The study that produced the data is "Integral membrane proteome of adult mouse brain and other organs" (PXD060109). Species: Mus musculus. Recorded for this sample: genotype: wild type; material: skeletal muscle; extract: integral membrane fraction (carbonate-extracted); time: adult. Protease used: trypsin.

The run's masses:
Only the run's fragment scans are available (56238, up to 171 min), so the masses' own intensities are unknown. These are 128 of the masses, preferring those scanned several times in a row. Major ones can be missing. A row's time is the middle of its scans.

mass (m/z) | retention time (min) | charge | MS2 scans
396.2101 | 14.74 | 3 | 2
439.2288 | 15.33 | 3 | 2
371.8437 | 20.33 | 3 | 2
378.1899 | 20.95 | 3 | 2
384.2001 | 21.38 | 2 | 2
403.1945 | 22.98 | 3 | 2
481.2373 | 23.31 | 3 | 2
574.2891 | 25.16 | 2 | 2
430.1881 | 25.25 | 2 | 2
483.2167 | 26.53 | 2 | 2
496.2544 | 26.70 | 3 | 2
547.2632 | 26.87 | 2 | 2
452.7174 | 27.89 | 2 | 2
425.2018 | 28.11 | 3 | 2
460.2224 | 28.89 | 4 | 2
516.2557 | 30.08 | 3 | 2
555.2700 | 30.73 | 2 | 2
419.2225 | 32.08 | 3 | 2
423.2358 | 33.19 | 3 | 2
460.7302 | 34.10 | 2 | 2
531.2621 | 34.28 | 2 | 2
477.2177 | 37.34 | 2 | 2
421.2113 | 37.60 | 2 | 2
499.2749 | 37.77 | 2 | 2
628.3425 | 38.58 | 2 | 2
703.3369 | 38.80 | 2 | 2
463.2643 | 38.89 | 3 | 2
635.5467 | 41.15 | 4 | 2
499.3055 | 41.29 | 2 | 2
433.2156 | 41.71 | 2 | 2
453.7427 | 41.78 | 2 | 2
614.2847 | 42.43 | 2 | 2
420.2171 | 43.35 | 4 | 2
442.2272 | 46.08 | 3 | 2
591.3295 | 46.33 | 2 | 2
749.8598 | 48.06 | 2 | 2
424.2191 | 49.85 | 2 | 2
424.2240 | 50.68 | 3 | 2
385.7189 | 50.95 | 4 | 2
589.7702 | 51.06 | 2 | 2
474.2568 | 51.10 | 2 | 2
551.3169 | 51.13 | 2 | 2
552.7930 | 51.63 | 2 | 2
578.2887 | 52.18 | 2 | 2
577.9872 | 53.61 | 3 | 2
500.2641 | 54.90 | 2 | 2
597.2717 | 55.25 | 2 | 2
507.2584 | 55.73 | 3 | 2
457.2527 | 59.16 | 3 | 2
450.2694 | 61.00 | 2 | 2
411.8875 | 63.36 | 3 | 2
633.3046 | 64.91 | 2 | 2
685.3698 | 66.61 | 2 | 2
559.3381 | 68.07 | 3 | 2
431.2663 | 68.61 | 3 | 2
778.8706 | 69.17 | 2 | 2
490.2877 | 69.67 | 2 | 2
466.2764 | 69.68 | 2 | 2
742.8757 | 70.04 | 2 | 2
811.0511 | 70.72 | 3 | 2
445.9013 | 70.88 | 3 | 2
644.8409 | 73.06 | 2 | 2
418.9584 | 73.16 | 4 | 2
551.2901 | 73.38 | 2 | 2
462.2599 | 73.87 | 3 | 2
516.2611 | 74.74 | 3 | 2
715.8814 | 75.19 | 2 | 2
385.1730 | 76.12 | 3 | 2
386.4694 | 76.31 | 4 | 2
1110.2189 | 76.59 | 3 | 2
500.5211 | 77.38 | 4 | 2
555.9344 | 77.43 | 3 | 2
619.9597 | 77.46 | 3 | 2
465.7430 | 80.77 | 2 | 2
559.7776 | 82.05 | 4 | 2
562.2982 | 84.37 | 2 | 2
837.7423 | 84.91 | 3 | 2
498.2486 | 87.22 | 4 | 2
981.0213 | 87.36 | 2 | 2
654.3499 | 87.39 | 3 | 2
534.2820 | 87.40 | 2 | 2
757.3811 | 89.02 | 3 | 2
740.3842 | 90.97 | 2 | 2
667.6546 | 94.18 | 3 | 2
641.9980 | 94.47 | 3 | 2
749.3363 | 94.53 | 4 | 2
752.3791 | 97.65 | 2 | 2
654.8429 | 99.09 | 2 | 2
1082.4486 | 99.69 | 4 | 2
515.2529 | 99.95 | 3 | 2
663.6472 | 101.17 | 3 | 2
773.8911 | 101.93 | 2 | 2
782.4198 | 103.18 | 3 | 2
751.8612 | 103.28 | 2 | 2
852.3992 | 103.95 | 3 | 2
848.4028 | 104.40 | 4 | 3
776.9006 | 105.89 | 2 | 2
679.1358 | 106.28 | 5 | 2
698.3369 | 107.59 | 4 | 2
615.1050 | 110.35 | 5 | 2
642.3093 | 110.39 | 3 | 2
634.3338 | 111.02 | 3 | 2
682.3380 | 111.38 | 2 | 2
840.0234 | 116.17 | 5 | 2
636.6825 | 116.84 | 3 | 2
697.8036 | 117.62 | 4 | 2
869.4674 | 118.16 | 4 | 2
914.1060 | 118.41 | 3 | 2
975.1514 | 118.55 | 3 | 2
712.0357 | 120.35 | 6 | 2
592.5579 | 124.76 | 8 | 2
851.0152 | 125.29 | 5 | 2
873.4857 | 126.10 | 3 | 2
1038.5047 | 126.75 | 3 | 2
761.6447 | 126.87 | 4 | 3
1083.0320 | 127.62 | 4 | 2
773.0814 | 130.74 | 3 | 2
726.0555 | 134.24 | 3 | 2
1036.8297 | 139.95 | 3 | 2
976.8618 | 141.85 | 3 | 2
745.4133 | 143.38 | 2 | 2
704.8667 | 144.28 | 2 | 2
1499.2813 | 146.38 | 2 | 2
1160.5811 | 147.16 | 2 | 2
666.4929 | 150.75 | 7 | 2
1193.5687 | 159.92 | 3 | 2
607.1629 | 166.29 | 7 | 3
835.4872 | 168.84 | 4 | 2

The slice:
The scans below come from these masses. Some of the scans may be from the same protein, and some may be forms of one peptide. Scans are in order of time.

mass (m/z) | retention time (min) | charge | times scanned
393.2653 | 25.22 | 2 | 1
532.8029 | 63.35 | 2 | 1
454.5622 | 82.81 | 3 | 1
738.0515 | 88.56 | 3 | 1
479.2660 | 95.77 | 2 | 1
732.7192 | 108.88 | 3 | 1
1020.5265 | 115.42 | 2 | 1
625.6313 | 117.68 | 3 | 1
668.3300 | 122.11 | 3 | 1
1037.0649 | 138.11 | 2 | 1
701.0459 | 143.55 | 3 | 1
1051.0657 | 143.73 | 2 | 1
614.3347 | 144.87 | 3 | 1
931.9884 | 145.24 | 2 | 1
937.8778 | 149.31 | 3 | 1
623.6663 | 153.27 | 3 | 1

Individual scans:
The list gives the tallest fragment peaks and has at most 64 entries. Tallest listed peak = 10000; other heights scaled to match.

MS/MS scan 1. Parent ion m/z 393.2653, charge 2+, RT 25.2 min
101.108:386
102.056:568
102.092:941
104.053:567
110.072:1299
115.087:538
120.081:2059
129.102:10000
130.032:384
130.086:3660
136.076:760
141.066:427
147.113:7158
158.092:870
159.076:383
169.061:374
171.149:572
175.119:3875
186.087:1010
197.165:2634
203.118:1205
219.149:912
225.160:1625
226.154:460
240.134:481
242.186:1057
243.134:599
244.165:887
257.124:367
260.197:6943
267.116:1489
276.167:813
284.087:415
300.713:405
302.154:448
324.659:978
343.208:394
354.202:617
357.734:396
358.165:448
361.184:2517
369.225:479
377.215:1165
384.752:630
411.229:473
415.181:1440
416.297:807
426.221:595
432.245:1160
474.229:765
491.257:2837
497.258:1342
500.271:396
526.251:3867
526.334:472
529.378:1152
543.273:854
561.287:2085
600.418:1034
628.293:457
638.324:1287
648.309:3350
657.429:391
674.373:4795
Peaks accounted for:
147.113	y1 +K
260.197	y2 +L
657.429	y6
526.334	b5
129.102	y1-H2O
130.086	y1-NH3
242.186	y2-H2O
240.134	b2-NH3
101.108	a1
384.752	parent-NH3²⁺
Match: KQVAVLK, more likely than not

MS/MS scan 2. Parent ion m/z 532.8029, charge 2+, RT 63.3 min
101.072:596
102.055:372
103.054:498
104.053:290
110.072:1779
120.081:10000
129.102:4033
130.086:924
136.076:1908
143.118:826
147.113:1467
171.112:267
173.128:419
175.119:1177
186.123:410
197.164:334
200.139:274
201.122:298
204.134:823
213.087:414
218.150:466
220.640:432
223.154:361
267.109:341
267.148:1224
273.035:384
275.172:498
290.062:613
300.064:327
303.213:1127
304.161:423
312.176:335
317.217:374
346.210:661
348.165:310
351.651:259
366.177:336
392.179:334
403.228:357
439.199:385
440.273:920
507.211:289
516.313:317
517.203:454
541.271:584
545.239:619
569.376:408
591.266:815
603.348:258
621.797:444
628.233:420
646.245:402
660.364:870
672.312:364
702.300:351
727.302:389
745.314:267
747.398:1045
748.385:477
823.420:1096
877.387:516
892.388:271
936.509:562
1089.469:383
Peaks accounted for:
147.113	y1 +K
218.150	y2 +A
317.217	y3 +V
660.364	y6 +DID
823.420	y7 +Y
936.509	y8 +L
748.385	b6
129.102	y1-H2O
130.086	y1-NH3
200.139	y2-H2O
201.122	y2-NH3
366.177	b6-NH3²⁺
136.076	imm Y
Match: KLYDIDVAK, almost certain

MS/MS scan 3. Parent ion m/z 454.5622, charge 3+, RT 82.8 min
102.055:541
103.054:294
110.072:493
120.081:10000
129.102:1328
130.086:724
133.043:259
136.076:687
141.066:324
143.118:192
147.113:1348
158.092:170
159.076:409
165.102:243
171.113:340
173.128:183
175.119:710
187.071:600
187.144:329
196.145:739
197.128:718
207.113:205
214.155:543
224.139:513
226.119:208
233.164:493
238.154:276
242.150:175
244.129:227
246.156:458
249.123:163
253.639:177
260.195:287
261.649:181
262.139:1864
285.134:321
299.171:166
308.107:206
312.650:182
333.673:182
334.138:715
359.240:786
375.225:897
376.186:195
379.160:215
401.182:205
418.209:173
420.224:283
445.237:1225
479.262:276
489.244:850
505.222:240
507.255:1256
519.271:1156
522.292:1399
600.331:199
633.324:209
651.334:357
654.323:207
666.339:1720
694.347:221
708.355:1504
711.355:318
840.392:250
Peaks accounted for:
147.113	y1 +K
262.139	y2 +D
375.225	y3 +I
522.292	y4 +F
261.649	y4²⁺
651.334	y5 +E
708.355	y6 +G
420.224	b4
507.255	b5 +S
654.323	b6 +F
840.392	b8 +GE
129.102	y1-H2O
130.086	y1-NH3
244.129	y2-H2O
633.324	y5-H2O
489.244	b5-H2O
479.262	a5
141.066	int AS-H2O
159.076	int AS
187.071	int GE
334.138	int FGE
376.186	int FID
379.160	int YGAS
102.055	imm E
120.081	imm F
136.076	imm Y
Match: KYGASFGEFIDK, almost certain

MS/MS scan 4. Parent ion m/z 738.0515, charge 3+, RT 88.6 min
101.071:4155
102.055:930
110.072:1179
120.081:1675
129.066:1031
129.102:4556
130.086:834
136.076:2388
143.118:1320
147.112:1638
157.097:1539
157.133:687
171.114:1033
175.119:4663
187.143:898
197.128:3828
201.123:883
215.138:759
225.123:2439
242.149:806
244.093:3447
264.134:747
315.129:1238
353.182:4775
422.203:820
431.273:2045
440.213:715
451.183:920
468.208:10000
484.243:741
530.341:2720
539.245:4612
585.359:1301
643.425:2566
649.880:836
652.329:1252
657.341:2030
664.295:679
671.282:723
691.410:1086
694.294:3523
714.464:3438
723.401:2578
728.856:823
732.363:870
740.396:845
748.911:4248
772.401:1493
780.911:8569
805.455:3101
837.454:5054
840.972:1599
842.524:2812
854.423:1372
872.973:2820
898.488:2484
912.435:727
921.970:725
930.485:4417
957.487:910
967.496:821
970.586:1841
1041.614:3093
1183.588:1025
Peaks accounted for:
175.119	y1 +R
431.273	y3 +QK
530.341	y4 +V
643.425	y5 +L
714.464	y6 +A
842.524	y7 +Q
970.586	y8 +Q
1041.614	y9 +A
585.359	y10²⁺ +K
649.880	y11²⁺ +E
723.401	y12²⁺ +M[Oxidation]
780.911	y13²⁺ +D
837.454	y14²⁺ +I
872.973	y15²⁺ +A
930.485	y16²⁺ +D
225.123	b2 +[Gln->pyro-Glu]-QI
353.182	b3 +Q
468.208	b4 +D
539.245	b5 +A
652.329	b6 +I
748.911	y13-CH4SO²⁺
772.401	y13-NH3²⁺
805.455	y14-CH4SO²⁺
840.972	y15-CH4SO²⁺
898.488	y16-CH4SO²⁺
921.970	y16-NH3²⁺
451.183	b4-NH3
197.128	a2
440.213	a4
242.149	int IQ
244.093	int QD
315.129	int QDA
101.071	imm Q
102.055	imm E
Match: [Gln->pyro-Glu]-QIQDAIDM[Oxidation]EKAQQALVQKR, almost certain

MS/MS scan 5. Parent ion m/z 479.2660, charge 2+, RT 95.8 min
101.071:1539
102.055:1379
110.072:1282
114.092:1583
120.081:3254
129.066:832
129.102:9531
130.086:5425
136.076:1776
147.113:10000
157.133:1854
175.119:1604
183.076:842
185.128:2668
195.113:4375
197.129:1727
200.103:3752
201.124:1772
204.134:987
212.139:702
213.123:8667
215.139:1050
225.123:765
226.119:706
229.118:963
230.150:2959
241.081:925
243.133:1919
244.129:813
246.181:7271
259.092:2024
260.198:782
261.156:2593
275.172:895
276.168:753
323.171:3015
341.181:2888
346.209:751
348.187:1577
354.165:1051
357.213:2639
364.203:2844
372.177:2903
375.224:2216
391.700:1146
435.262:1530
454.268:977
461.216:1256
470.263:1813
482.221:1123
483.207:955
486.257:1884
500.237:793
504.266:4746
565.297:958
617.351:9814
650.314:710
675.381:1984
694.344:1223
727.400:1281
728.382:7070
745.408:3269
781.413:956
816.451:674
Peaks accounted for:
147.113	y1 +K
246.181	y2 +V
375.224	y3 +E
504.266	y4 +E
617.351	y5 +L
745.408	y6 +Q
816.451	y7 +A
213.123	b2 +[Formyl]-IA
341.181	b3 +Q
454.268	b4 +L
129.102	y1-H2O
130.086	y1-NH3
357.213	y3-H2O
486.257	y4-H2O
727.400	y6-H2O
728.382	y6-NH3
364.203	y6-H2O²⁺
195.113	b2-H2O
323.171	b3-H2O
565.297	b5-H2O
694.344	b6-H2O
114.092	a1
185.128	a2
470.263	parent-H2O²⁺
200.103	int AQ
201.124	int EV-CO
215.139	int LE-CO
225.123	int LE-H2O
229.118	int EV
241.081	int EE-H2O
243.133	int LE
259.092	int EE
354.165	int LEE-H2O
372.177	int LEE
500.237	int QLEE
101.071	imm Q
102.055	imm E
Match: [Formyl]-IAQLEEVK, highly likely

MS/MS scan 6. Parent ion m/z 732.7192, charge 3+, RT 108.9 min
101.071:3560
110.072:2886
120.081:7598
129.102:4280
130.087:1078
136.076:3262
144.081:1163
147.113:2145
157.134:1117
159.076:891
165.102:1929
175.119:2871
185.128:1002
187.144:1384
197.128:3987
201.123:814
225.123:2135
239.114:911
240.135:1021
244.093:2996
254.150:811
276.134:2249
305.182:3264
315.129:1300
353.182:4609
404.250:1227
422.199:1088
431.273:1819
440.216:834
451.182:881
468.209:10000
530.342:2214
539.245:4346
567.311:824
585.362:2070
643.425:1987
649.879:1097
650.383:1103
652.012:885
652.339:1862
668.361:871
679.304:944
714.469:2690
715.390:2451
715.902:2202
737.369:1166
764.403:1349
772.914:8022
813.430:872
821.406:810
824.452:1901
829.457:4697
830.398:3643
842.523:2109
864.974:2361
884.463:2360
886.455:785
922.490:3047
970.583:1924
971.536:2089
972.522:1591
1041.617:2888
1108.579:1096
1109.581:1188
Relative to scan 4, this peptide measures about 16.00 Da lighter. The peaks in common include that scan's y4, y5, y6, y7, y8, y9, y10²⁺ and y11²⁺. Moved by the same mass, divided by the ion's charge: that scan's y13²⁺ to 772.914, y14²⁺ to 829.457, y15²⁺ to 864.974, y16²⁺ to 922.490.
Peaks accounted for:
175.119	y1 +R
431.273	y3 +QK
530.342	y4 +V
643.425	y5 +L
714.469	y6 +A
842.523	y7 +Q
970.583	y8 +Q
1041.617	y9 +A
585.362	y10²⁺ +K
649.879	y11²⁺ +E
772.914	y13²⁺ +DM
829.457	y14²⁺ +I
864.974	y15²⁺ +A
922.490	y16²⁺ +D
225.123	b2 +[Gln->pyro-Glu]-QI
353.182	b3 +Q
468.209	b4 +D
539.245	b5 +A
764.403	y13-NH3²⁺
451.182	b4-NH3
197.128	a2
440.216	a4
157.134	int AI-CO
185.128	int AI
244.093	int QD
315.129	int QDA
101.071	imm Q
650.383	y11²⁺+i
Match: [Gln->pyro-Glu]-QIQDAIDMEKAQQALVQKR, almost certain
Probably co-isolated: FQVTHTVALGTIGESNYHFGVTYVGTK, 4+, precursor 732.37. Ions: y1 147.113, b2 276.134, y3 305.182, y4 404.250, y5 567.311, y6 668.361, b7 813.430, y8 824.452, b8 884.463, y10 1108.579

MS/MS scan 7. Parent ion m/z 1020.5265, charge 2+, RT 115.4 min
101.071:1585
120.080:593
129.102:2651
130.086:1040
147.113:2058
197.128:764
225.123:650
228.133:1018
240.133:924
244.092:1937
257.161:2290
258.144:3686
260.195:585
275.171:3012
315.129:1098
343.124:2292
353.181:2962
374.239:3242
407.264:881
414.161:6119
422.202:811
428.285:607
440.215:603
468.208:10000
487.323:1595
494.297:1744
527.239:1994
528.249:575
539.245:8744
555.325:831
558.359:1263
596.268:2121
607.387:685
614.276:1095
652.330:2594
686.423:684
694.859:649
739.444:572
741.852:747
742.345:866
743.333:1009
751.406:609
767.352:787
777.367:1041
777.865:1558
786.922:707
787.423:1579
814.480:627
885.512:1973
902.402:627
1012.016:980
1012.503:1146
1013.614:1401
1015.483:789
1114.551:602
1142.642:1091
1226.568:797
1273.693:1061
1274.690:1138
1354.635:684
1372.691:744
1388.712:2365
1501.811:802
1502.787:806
Against scan 6, the neutral mass is about 156.10 Da lighter. Shared peaks include that scan's b2, b3, b4 and b5. Shifted by that mass: scan 6's y3 to 275.171 (y2 here), y4 to 374.239 (y3 here), y5 to 487.323 (y4 here), y6 to 558.359 (y5 here), y7 to 686.423 (y6 here).
Peaks accounted for:
147.113	y1 +K
275.171	y2 +Q
374.239	y3 +V
487.323	y4 +L
558.359	y5 +A
686.423	y6 +Q
814.480	y7 +Q
885.512	y8 +A
1013.614	y9 +K
1142.642	y10 +E
1273.693	y11 +M
1388.712	y12 +D
694.859	y12²⁺
1501.811	y13 +I
751.406	y13²⁺
786.922	y14²⁺ +A
225.123	b2 +[Gln->pyro-Glu]-QI
353.181	b3 +Q
468.208	b4 +D
539.245	b5 +A
652.330	b6 +I
767.352	b7 +D
1226.568	b11
1354.635	b12 +Q
741.852	b13²⁺ +Q
777.367	b14²⁺ +A
129.102	y1-H2O
130.086	y1-NH3
257.161	y2-H2O
258.144	y2-NH3
197.128	a2
440.215	a4
1012.016	parent-NH3²⁺
228.133	int VQ
244.092	int QD
315.129	int QDA
101.071	imm Q
777.865	b14²⁺+i
1274.690	y11+i
Match: [Gln->pyro-Glu]-QIQDAIDMEKAQQALVQK, almost certain

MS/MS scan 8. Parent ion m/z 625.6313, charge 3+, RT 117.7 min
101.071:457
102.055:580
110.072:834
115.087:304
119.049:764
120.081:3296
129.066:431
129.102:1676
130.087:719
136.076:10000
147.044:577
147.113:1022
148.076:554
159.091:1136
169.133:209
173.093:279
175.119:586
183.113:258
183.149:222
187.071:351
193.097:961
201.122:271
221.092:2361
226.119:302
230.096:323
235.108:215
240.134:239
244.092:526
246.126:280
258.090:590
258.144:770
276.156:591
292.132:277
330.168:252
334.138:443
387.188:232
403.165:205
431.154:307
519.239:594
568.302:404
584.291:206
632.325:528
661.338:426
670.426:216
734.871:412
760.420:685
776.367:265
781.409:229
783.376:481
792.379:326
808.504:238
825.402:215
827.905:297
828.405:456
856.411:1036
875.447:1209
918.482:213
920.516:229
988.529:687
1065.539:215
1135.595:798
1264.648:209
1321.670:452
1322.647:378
Peaks accounted for:
147.113	y1 +K
276.156	y2 +E
519.239	y4 +NE
632.325	y5 +L
760.420	y6 +K
875.447	y7 +D
988.529	y8 +I
1135.595	y9 +F
568.302	y9²⁺
1264.648	y10 +E
1321.670	y11 +G
661.338	y11²⁺
734.871	y12²⁺ +F
792.379	y13²⁺ +S[Formyl]
827.905	y14²⁺ +A
856.411	y15²⁺ +G
221.092	b2 +YG
292.132	b3 +A
129.102	y1-H2O
130.087	y1-NH3
258.144	y2-H2O
387.188	y3-H2O
783.376	y13-H2O²⁺
193.097	a2
101.071	int GA-CO
129.066	int GA
187.071	int AS[Formyl]
244.092	int NE
334.138	int AS[Formyl]F
102.055	imm E
120.081	imm F
136.076	imm Y
828.405	y14²⁺+i
Match: YGAS[Formyl]FGEFIDKLNEEK, highly likely

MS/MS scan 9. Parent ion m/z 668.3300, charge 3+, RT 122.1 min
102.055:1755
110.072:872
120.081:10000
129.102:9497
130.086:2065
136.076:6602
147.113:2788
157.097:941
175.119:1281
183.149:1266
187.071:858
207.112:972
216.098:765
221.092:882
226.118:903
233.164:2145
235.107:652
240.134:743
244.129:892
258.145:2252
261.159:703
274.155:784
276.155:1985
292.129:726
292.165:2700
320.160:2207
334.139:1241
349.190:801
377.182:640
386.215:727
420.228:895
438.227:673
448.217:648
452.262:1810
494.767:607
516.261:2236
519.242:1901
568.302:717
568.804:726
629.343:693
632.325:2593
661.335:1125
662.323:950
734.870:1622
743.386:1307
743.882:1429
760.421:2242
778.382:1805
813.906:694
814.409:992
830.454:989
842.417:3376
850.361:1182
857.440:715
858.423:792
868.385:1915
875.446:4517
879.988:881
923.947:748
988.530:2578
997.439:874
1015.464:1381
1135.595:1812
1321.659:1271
Against scan 8, the neutral mass is about 128.10 Da heavier. Recurring here: scan 8's y6, y7, y8, y9, y9²⁺, y11, y11²⁺ and y12²⁺.
Peaks accounted for:
147.113	y1 +K
276.155	y2 +E
519.242	y4 +NE
632.325	y5 +L
760.421	y6 +K
875.446	y7 +D
438.227	y7²⁺
988.530	y8 +I
494.767	y8²⁺
1135.595	y9 +F
568.302	y9²⁺
1321.659	y11 +GE
661.335	y11²⁺
734.870	y12²⁺ +F
778.382	y13²⁺ +S
813.906	y14²⁺ +A
842.417	y15²⁺ +G
923.947	y16²⁺ +Y
157.097	b1 +[Formyl]-K
320.160	b2 +Y
377.182	b3 +G
448.217	b4 +A
868.385	b8
130.086	y1-NH3
258.145	y2-H2O
857.440	y7-H2O
858.423	y7-NH3
216.098	b4-NH3²⁺
997.439	b9-H2O
129.102	a1
292.165	a2
349.190	a3
662.323	parent-H2O³⁺
187.071	int GE
207.112	int SF-CO
221.092	int YG
233.164	int FI-CO
235.107	int SF
244.129	int DK
261.159	int FI
292.129	int YGA
334.139	int FGE
102.055	imm E
120.081	imm F
136.076	imm Y
568.804	y9²⁺+i
814.409	y14²⁺+i
Match: [Formyl]-KYGASFGEFIDKLNEEK, highly likely; K[Formyl]YGASFGEFIDKLNEEK, less likely
The peaks do not settle the modification site.

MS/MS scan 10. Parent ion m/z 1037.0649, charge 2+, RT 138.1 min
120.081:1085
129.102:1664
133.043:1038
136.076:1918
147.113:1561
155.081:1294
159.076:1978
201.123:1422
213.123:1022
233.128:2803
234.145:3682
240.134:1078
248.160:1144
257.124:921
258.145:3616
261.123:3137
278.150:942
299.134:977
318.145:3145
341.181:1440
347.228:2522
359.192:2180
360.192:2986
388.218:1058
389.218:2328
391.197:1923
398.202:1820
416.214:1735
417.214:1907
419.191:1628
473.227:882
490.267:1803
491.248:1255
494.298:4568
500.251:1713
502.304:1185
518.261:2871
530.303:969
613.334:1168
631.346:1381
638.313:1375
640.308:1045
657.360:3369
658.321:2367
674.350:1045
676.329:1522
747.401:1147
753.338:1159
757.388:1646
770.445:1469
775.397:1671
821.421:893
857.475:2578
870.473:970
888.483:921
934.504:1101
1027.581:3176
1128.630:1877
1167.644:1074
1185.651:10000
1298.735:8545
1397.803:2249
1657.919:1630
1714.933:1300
Peaks accounted for:
147.113	y1 +K
234.145	y2 +S
347.228	y3 +L
494.298	y4 +F
657.360	y5 +Y
770.445	y6 +L
857.475	y7 +S
1027.581	y9 +GL
1128.630	y10 +T
1185.651	y11 +G
1298.735	y12 +L
1397.803	y13 +V
1657.919	y15 +PY
1714.933	y16 +G
159.076	b2 +TG
258.145	b3 +V
359.192	b4 +T
416.214	b5 +G
676.329	b7 +PY
775.397	b8 +V
888.483	b9 +L
129.102	y1-H2O
1167.644	y11-H2O
240.134	b3-H2O
341.181	b4-H2O
398.202	b5-H2O
658.321	b7-H2O
757.388	b8-H2O
870.473	b9-H2O
388.218	a5
747.401	a8
155.081	int GP
201.123	int VT
233.128	int PY-CO
261.123	int PY
318.145	int GPY
360.192	int PYV
417.214	int GPYV
419.191	int TGPY
631.346	int PYVLGT
120.081	imm F
136.076	imm Y
Match: TGVTGPYVLGTGLSLYFLSK, almost certain
Probably co-isolated: AGQYDGLVELATIC[Carbamidomethyl]ALC[Carbamidomethyl]NDSSLDFNETK, 3+, precursor 1035.48. Ions: y2 248.160, b3 257.124, y4 491.248, y5 638.313, y6 753.338

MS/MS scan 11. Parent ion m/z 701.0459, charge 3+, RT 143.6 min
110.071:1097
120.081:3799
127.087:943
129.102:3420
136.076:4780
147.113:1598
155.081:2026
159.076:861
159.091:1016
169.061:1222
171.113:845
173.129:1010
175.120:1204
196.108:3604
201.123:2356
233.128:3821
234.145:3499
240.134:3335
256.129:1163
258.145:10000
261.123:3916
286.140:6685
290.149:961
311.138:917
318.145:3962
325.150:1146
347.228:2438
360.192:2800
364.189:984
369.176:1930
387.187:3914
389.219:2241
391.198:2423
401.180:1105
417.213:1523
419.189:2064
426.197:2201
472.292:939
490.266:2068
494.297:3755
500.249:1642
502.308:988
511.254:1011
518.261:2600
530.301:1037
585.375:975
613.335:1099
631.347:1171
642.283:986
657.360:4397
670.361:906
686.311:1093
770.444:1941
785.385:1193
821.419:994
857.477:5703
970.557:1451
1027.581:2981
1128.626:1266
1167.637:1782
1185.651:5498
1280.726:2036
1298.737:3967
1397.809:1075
Against scan 10, this peptide measures about 28.00 Da heavier. The peaks in common include that scan's y5, y6, y7, y9, y10, y11, y12 and y13. Shifted by that mass: that scan's b3 to 286.140, b4 to 387.187.
Peaks accounted for:
147.113	y1 +K
234.145	y2 +S
347.228	y3 +L
494.297	y4 +F
657.360	y5 +Y
770.444	y6 +L
857.477	y7 +S
970.557	y8 +L
1027.581	y9 +G
1128.626	y10 +T
1185.651	y11 +G
1298.737	y12 +L
1397.809	y13 +V
286.140	b3 +[Formyl]-TGV
387.187	b4 +T
129.102	y1-H2O
1167.637	y11-H2O
1280.726	y12-H2O
169.061	b2-H2O
369.176	b4-H2O
426.197	b5-H2O
686.311	b7-H2O
785.385	b8-H2O
159.076	a2
258.145	a3
127.087	int GP-CO
155.081	int GP
171.113	int LG
173.129	int VT-CO
201.123	int VT
233.128	int PY-CO
256.129	int TGP
261.123	int PY
311.138	int YF
318.145	int GPY
360.192	int PYV
364.189	int SLY
417.213	int GPYV
419.189	int TGPY
511.254	int SLYF
530.301	int PYVLG
631.347	int PYVLGT
120.081	imm F
136.076	imm Y
Match: [Formyl]-TGVTGPYVLGTGLSLYFLSK, about even; TGVT[Formyl]GPYVLGTGLSLYFLSK, less likely
The peaks do not settle the modification site.

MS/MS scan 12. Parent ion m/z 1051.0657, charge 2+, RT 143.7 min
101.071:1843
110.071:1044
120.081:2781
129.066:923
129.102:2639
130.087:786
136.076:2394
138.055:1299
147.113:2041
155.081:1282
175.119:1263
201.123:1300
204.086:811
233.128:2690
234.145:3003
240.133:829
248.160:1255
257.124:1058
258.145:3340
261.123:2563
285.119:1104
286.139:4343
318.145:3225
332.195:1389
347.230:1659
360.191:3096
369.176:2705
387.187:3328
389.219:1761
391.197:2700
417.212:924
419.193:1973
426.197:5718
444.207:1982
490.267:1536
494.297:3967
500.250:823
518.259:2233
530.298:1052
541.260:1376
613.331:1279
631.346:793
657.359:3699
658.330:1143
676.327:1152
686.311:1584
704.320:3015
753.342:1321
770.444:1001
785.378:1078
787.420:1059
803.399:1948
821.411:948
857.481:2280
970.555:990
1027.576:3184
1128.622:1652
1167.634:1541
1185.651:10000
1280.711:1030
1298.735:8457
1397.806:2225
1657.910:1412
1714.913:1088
Against scan 10, the neutral mass is about 28.00 Da heavier. The peaks in common include that scan's y7, y9, y10, y11, y12, y13, y15 and y16. Shifted by that mass: scan 10's b3 to 286.139, b4 to 387.187, b5 to 444.207, b7 to 704.320, b8 to 803.399.
Peaks accounted for:
147.113	y1 +K
234.145	y2 +S
347.230	y3 +L
494.297	y4 +F
657.359	y5 +Y
770.444	y6 +L
857.481	y7 +S
970.555	y8 +L
1027.576	y9 +G
1128.622	y10 +T
1185.651	y11 +G
1298.735	y12 +L
1397.806	y13 +V
1657.910	y15 +PY
1714.913	y16 +G
286.139	b3 +[Formyl]-TGV
387.187	b4 +T
444.207	b5 +G
541.260	b6 +P
704.320	b7 +Y
803.399	b8 +V
129.102	y1-H2O
130.087	y1-NH3
1167.634	y11-H2O
1280.711	y12-H2O
369.176	b4-H2O
426.197	b5-H2O
686.311	b7-H2O
785.378	b8-H2O
258.145	a3
676.327	a7
155.081	int GP
201.123	int VT
233.128	int PY-CO
261.123	int PY
318.145	int GPY
360.191	int PYV
417.212	int GPYV
419.193	int TGPY
530.298	int PYVLG
631.346	int PYVLGT
120.081	imm F
136.076	imm Y
Match: [Formyl]-TGVTGPYVLGTGLSLYFLSK, more likely than not; TGVT[Formyl]GPYVLGTGLSLYFLSK, less likely; T[Formyl]GVTGPYVLGTGLSLYFLSK, less likely
The peaks do not settle the modification site.

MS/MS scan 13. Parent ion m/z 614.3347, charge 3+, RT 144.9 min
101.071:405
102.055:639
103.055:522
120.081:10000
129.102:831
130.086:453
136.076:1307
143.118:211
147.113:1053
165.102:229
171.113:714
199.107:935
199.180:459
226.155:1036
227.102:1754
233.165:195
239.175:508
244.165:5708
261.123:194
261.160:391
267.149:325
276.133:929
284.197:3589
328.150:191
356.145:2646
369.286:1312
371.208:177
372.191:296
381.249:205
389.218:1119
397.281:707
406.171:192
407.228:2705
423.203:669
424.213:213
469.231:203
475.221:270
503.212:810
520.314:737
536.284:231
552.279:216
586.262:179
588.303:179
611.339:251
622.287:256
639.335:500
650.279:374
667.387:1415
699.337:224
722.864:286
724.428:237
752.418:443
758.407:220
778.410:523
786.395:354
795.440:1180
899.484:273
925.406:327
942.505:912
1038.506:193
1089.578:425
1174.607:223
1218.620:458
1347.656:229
Peaks accounted for:
147.113	y1 +K
244.165	y2 +P
407.228	y3 +Y
520.314	y4 +L
667.387	y5 +F
795.440	y6 +Q
942.505	y7 +F
1089.578	y8 +F
1218.620	y9 +E
1347.656	y10 +E
722.864	y11²⁺ +P
171.113	b2 +LG
284.197	b3 +L
397.281	b4 +I
752.418	b7 +PEE
899.484	b8 +F
1174.607	b10 +FQ
129.102	y1-H2O
130.086	y1-NH3
226.155	y2-H2O
389.218	y3-H2O
778.410	y6-NH3
143.118	a2
369.286	a4
724.428	a7
199.107	int PE-CO
227.102	int PE
233.165	int FL-CO
261.123	int YP
261.160	int FL
276.133	int FQ
356.145	int PEE
381.249	int GLIP
423.203	int FFQ
469.231	int IPEE
503.212	int PEEF
536.284	int FQFL
552.279	int QFLY
650.279	int PEEFF
101.071	imm Q
102.055	imm E
120.081	imm F
136.076	imm Y
Match: LGLIPEEFFQFLYPK, almost certain

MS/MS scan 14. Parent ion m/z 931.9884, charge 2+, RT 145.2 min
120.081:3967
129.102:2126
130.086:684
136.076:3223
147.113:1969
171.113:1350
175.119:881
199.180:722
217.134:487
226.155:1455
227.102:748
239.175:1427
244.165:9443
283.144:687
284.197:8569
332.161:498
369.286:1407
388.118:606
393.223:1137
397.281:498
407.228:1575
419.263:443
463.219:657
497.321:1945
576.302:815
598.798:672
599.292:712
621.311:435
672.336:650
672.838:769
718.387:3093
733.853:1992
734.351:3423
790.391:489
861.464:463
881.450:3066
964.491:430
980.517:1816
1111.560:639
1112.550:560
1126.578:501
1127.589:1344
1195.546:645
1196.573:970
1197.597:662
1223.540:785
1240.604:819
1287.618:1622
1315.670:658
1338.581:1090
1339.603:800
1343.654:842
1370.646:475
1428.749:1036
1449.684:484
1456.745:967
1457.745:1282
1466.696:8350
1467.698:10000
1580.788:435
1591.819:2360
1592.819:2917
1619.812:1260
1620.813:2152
Peaks accounted for: nothing assigned
Match: no peptide assigned

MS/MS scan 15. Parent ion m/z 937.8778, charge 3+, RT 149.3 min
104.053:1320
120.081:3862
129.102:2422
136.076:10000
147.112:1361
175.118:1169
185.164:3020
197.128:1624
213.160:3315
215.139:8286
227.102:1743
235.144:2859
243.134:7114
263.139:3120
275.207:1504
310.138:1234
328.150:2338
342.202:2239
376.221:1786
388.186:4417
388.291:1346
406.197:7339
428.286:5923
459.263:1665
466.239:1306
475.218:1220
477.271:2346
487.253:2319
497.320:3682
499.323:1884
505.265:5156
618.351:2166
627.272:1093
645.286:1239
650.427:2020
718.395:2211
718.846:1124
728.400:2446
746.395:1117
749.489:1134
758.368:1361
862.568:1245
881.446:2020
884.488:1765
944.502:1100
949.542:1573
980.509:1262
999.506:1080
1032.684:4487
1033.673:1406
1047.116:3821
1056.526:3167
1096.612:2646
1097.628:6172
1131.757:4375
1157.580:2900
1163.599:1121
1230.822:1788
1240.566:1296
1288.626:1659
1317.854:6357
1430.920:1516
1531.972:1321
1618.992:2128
Peaks accounted for:
147.112	y1 +K
275.207	y2 +K
388.291	y3 +I
650.427	y5 +YV
749.489	y6 +V
862.568	y7 +I
1032.684	y9 +GL
1131.757	y10 +V
1230.822	y11 +V
1317.854	y12 +S
1430.920	y13 +I
1531.972	y14 +T
1618.992	y15 +S
1047.116	y19²⁺
1097.628	y20²⁺ +T
243.134	b2 +EI
406.197	b3 +Y
505.265	b4 +V
618.351	b5 +I
129.102	y1-H2O
388.186	b3-H2O
487.253	b4-H2O
215.139	a2
477.271	a4
227.102	int PE
235.144	int YV-CO
263.139	int YV
310.138	int TPE-H2O
328.150	int TPE
376.221	int IYV
475.218	int PETF
120.081	imm F
136.076	imm Y
Match: EIYVITPETFSTISVVGLIVYVIKK, almost certain
Probably co-isolated: IVEYLQSYDEITAMTGDGVNDAPALK, 3+, precursor 938.46. Ions: b2 213.160, b3 342.202, y4 428.286, y5 499.323, y9 884.488, y10 999.506, y11 1056.526, y12 1157.580, b10 1240.566, y13 1288.626

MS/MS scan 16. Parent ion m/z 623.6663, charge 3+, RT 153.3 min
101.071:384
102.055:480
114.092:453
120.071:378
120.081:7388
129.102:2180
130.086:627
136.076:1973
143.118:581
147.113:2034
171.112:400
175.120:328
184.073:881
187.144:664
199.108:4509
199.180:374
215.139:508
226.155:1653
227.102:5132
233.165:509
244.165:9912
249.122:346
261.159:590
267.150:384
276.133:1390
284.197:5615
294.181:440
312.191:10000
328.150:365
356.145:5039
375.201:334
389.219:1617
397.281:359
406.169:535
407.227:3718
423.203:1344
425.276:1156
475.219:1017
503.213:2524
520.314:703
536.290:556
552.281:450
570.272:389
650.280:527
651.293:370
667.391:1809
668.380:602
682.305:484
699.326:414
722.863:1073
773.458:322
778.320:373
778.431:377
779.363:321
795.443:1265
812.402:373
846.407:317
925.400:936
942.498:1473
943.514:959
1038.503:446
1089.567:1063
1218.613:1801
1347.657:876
Compared with scan 13, this peptide measures about 27.99 Da heavier. The peaks in common include scan 13's y4, y5, y6, y7, y8, y9, y10 and y11²⁺. Moved by the same mass: that scan's b2 to 199.108, b3 to 312.191, b4 to 425.276.
Peaks accounted for:
147.113	y1 +K
244.165	y2 +P
407.227	y3 +Y
520.314	y4 +L
667.391	y5 +F
795.443	y6 +Q
942.498	y7 +F
1089.567	y8 +F
1218.613	y9 +E
1347.657	y10 +E
722.863	y11²⁺ +P
199.108	b2 +[Formyl]-LG
312.191	b3 +L
425.276	b4 +I
129.102	y1-H2O
130.086	y1-NH3
226.155	y2-H2O
389.219	y3-H2O
294.181	b3-H2O
114.092	a1
171.112	a2
284.197	a3
397.281	a4
227.102	int PE
233.165	int FL-CO
261.159	int FL
276.133	int FQ
356.145	int PEE
423.203	int FFQ
503.213	int PEEF
536.290	int FQFL
552.281	int QFLY
570.272	int FFQF
650.280	int PEEFF
101.071	imm Q
102.055	imm E
120.081	imm F
136.076	imm Y
Match: [Formyl]-LGLIPEEFFQFLYPK, more likely than not

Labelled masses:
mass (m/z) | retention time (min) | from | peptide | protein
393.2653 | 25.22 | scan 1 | KQVAVLK (uncertain) | -
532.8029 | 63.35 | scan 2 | KLYDIDVAK | Rpl23a
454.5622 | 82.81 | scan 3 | KYGASFGEFIDK | Atp5pb
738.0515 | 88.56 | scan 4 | [Gln->pyro-Glu]-QIQDAIDM[Oxidation]EKAQQALVQKR | Atp5pb
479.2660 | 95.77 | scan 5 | [Formyl]-IAQLEEVK | Atp5pb
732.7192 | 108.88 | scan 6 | [Gln->pyro-Glu]-QIQDAIDMEKAQQALVQKR | Atp5pb
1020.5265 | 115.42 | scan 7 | [Gln->pyro-Glu]-QIQDAIDMEKAQQALVQK | Atp5pb
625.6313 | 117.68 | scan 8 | YGAS[Formyl]FGEFIDKLNEEK | Atp5pb
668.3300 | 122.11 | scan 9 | [Formyl]-KYGASFGEFIDKLNEEK (site uncertain) | Atp5pb
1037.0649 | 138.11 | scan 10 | TGVTGPYVLGTGLSLYFLSK | Atp5pb
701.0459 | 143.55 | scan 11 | [Formyl]-TGVTGPYVLGTGLSLYFLSK (site uncertain) | Atp5pb
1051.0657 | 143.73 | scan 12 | [Formyl]-TGVTGPYVLGTGLSLYFLSK (site uncertain) | Atp5pb
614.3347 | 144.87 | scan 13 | LGLIPEEFFQFLYPK | Atp5pb
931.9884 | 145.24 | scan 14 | unknown | -
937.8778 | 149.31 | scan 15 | EIYVITPETFSTISVVGLIVYVIKK | Atp5pb
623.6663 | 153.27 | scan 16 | [Formyl]-LGLIPEEFFQFLYPK (uncertain) | Atp5pb, if the peptide is right

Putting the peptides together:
- Scans 3, 4, 5, 6, 7, 8, 9, 10, 11, 12, 13 and 15: 9 peptides of ATP synthase peripheral stalk subunit b, mitochondrial (Atp5pb, Q9CQQ7). These scans cover residues 56-139 and 145-163 of its 256 residues. Scan 16 may belong here too.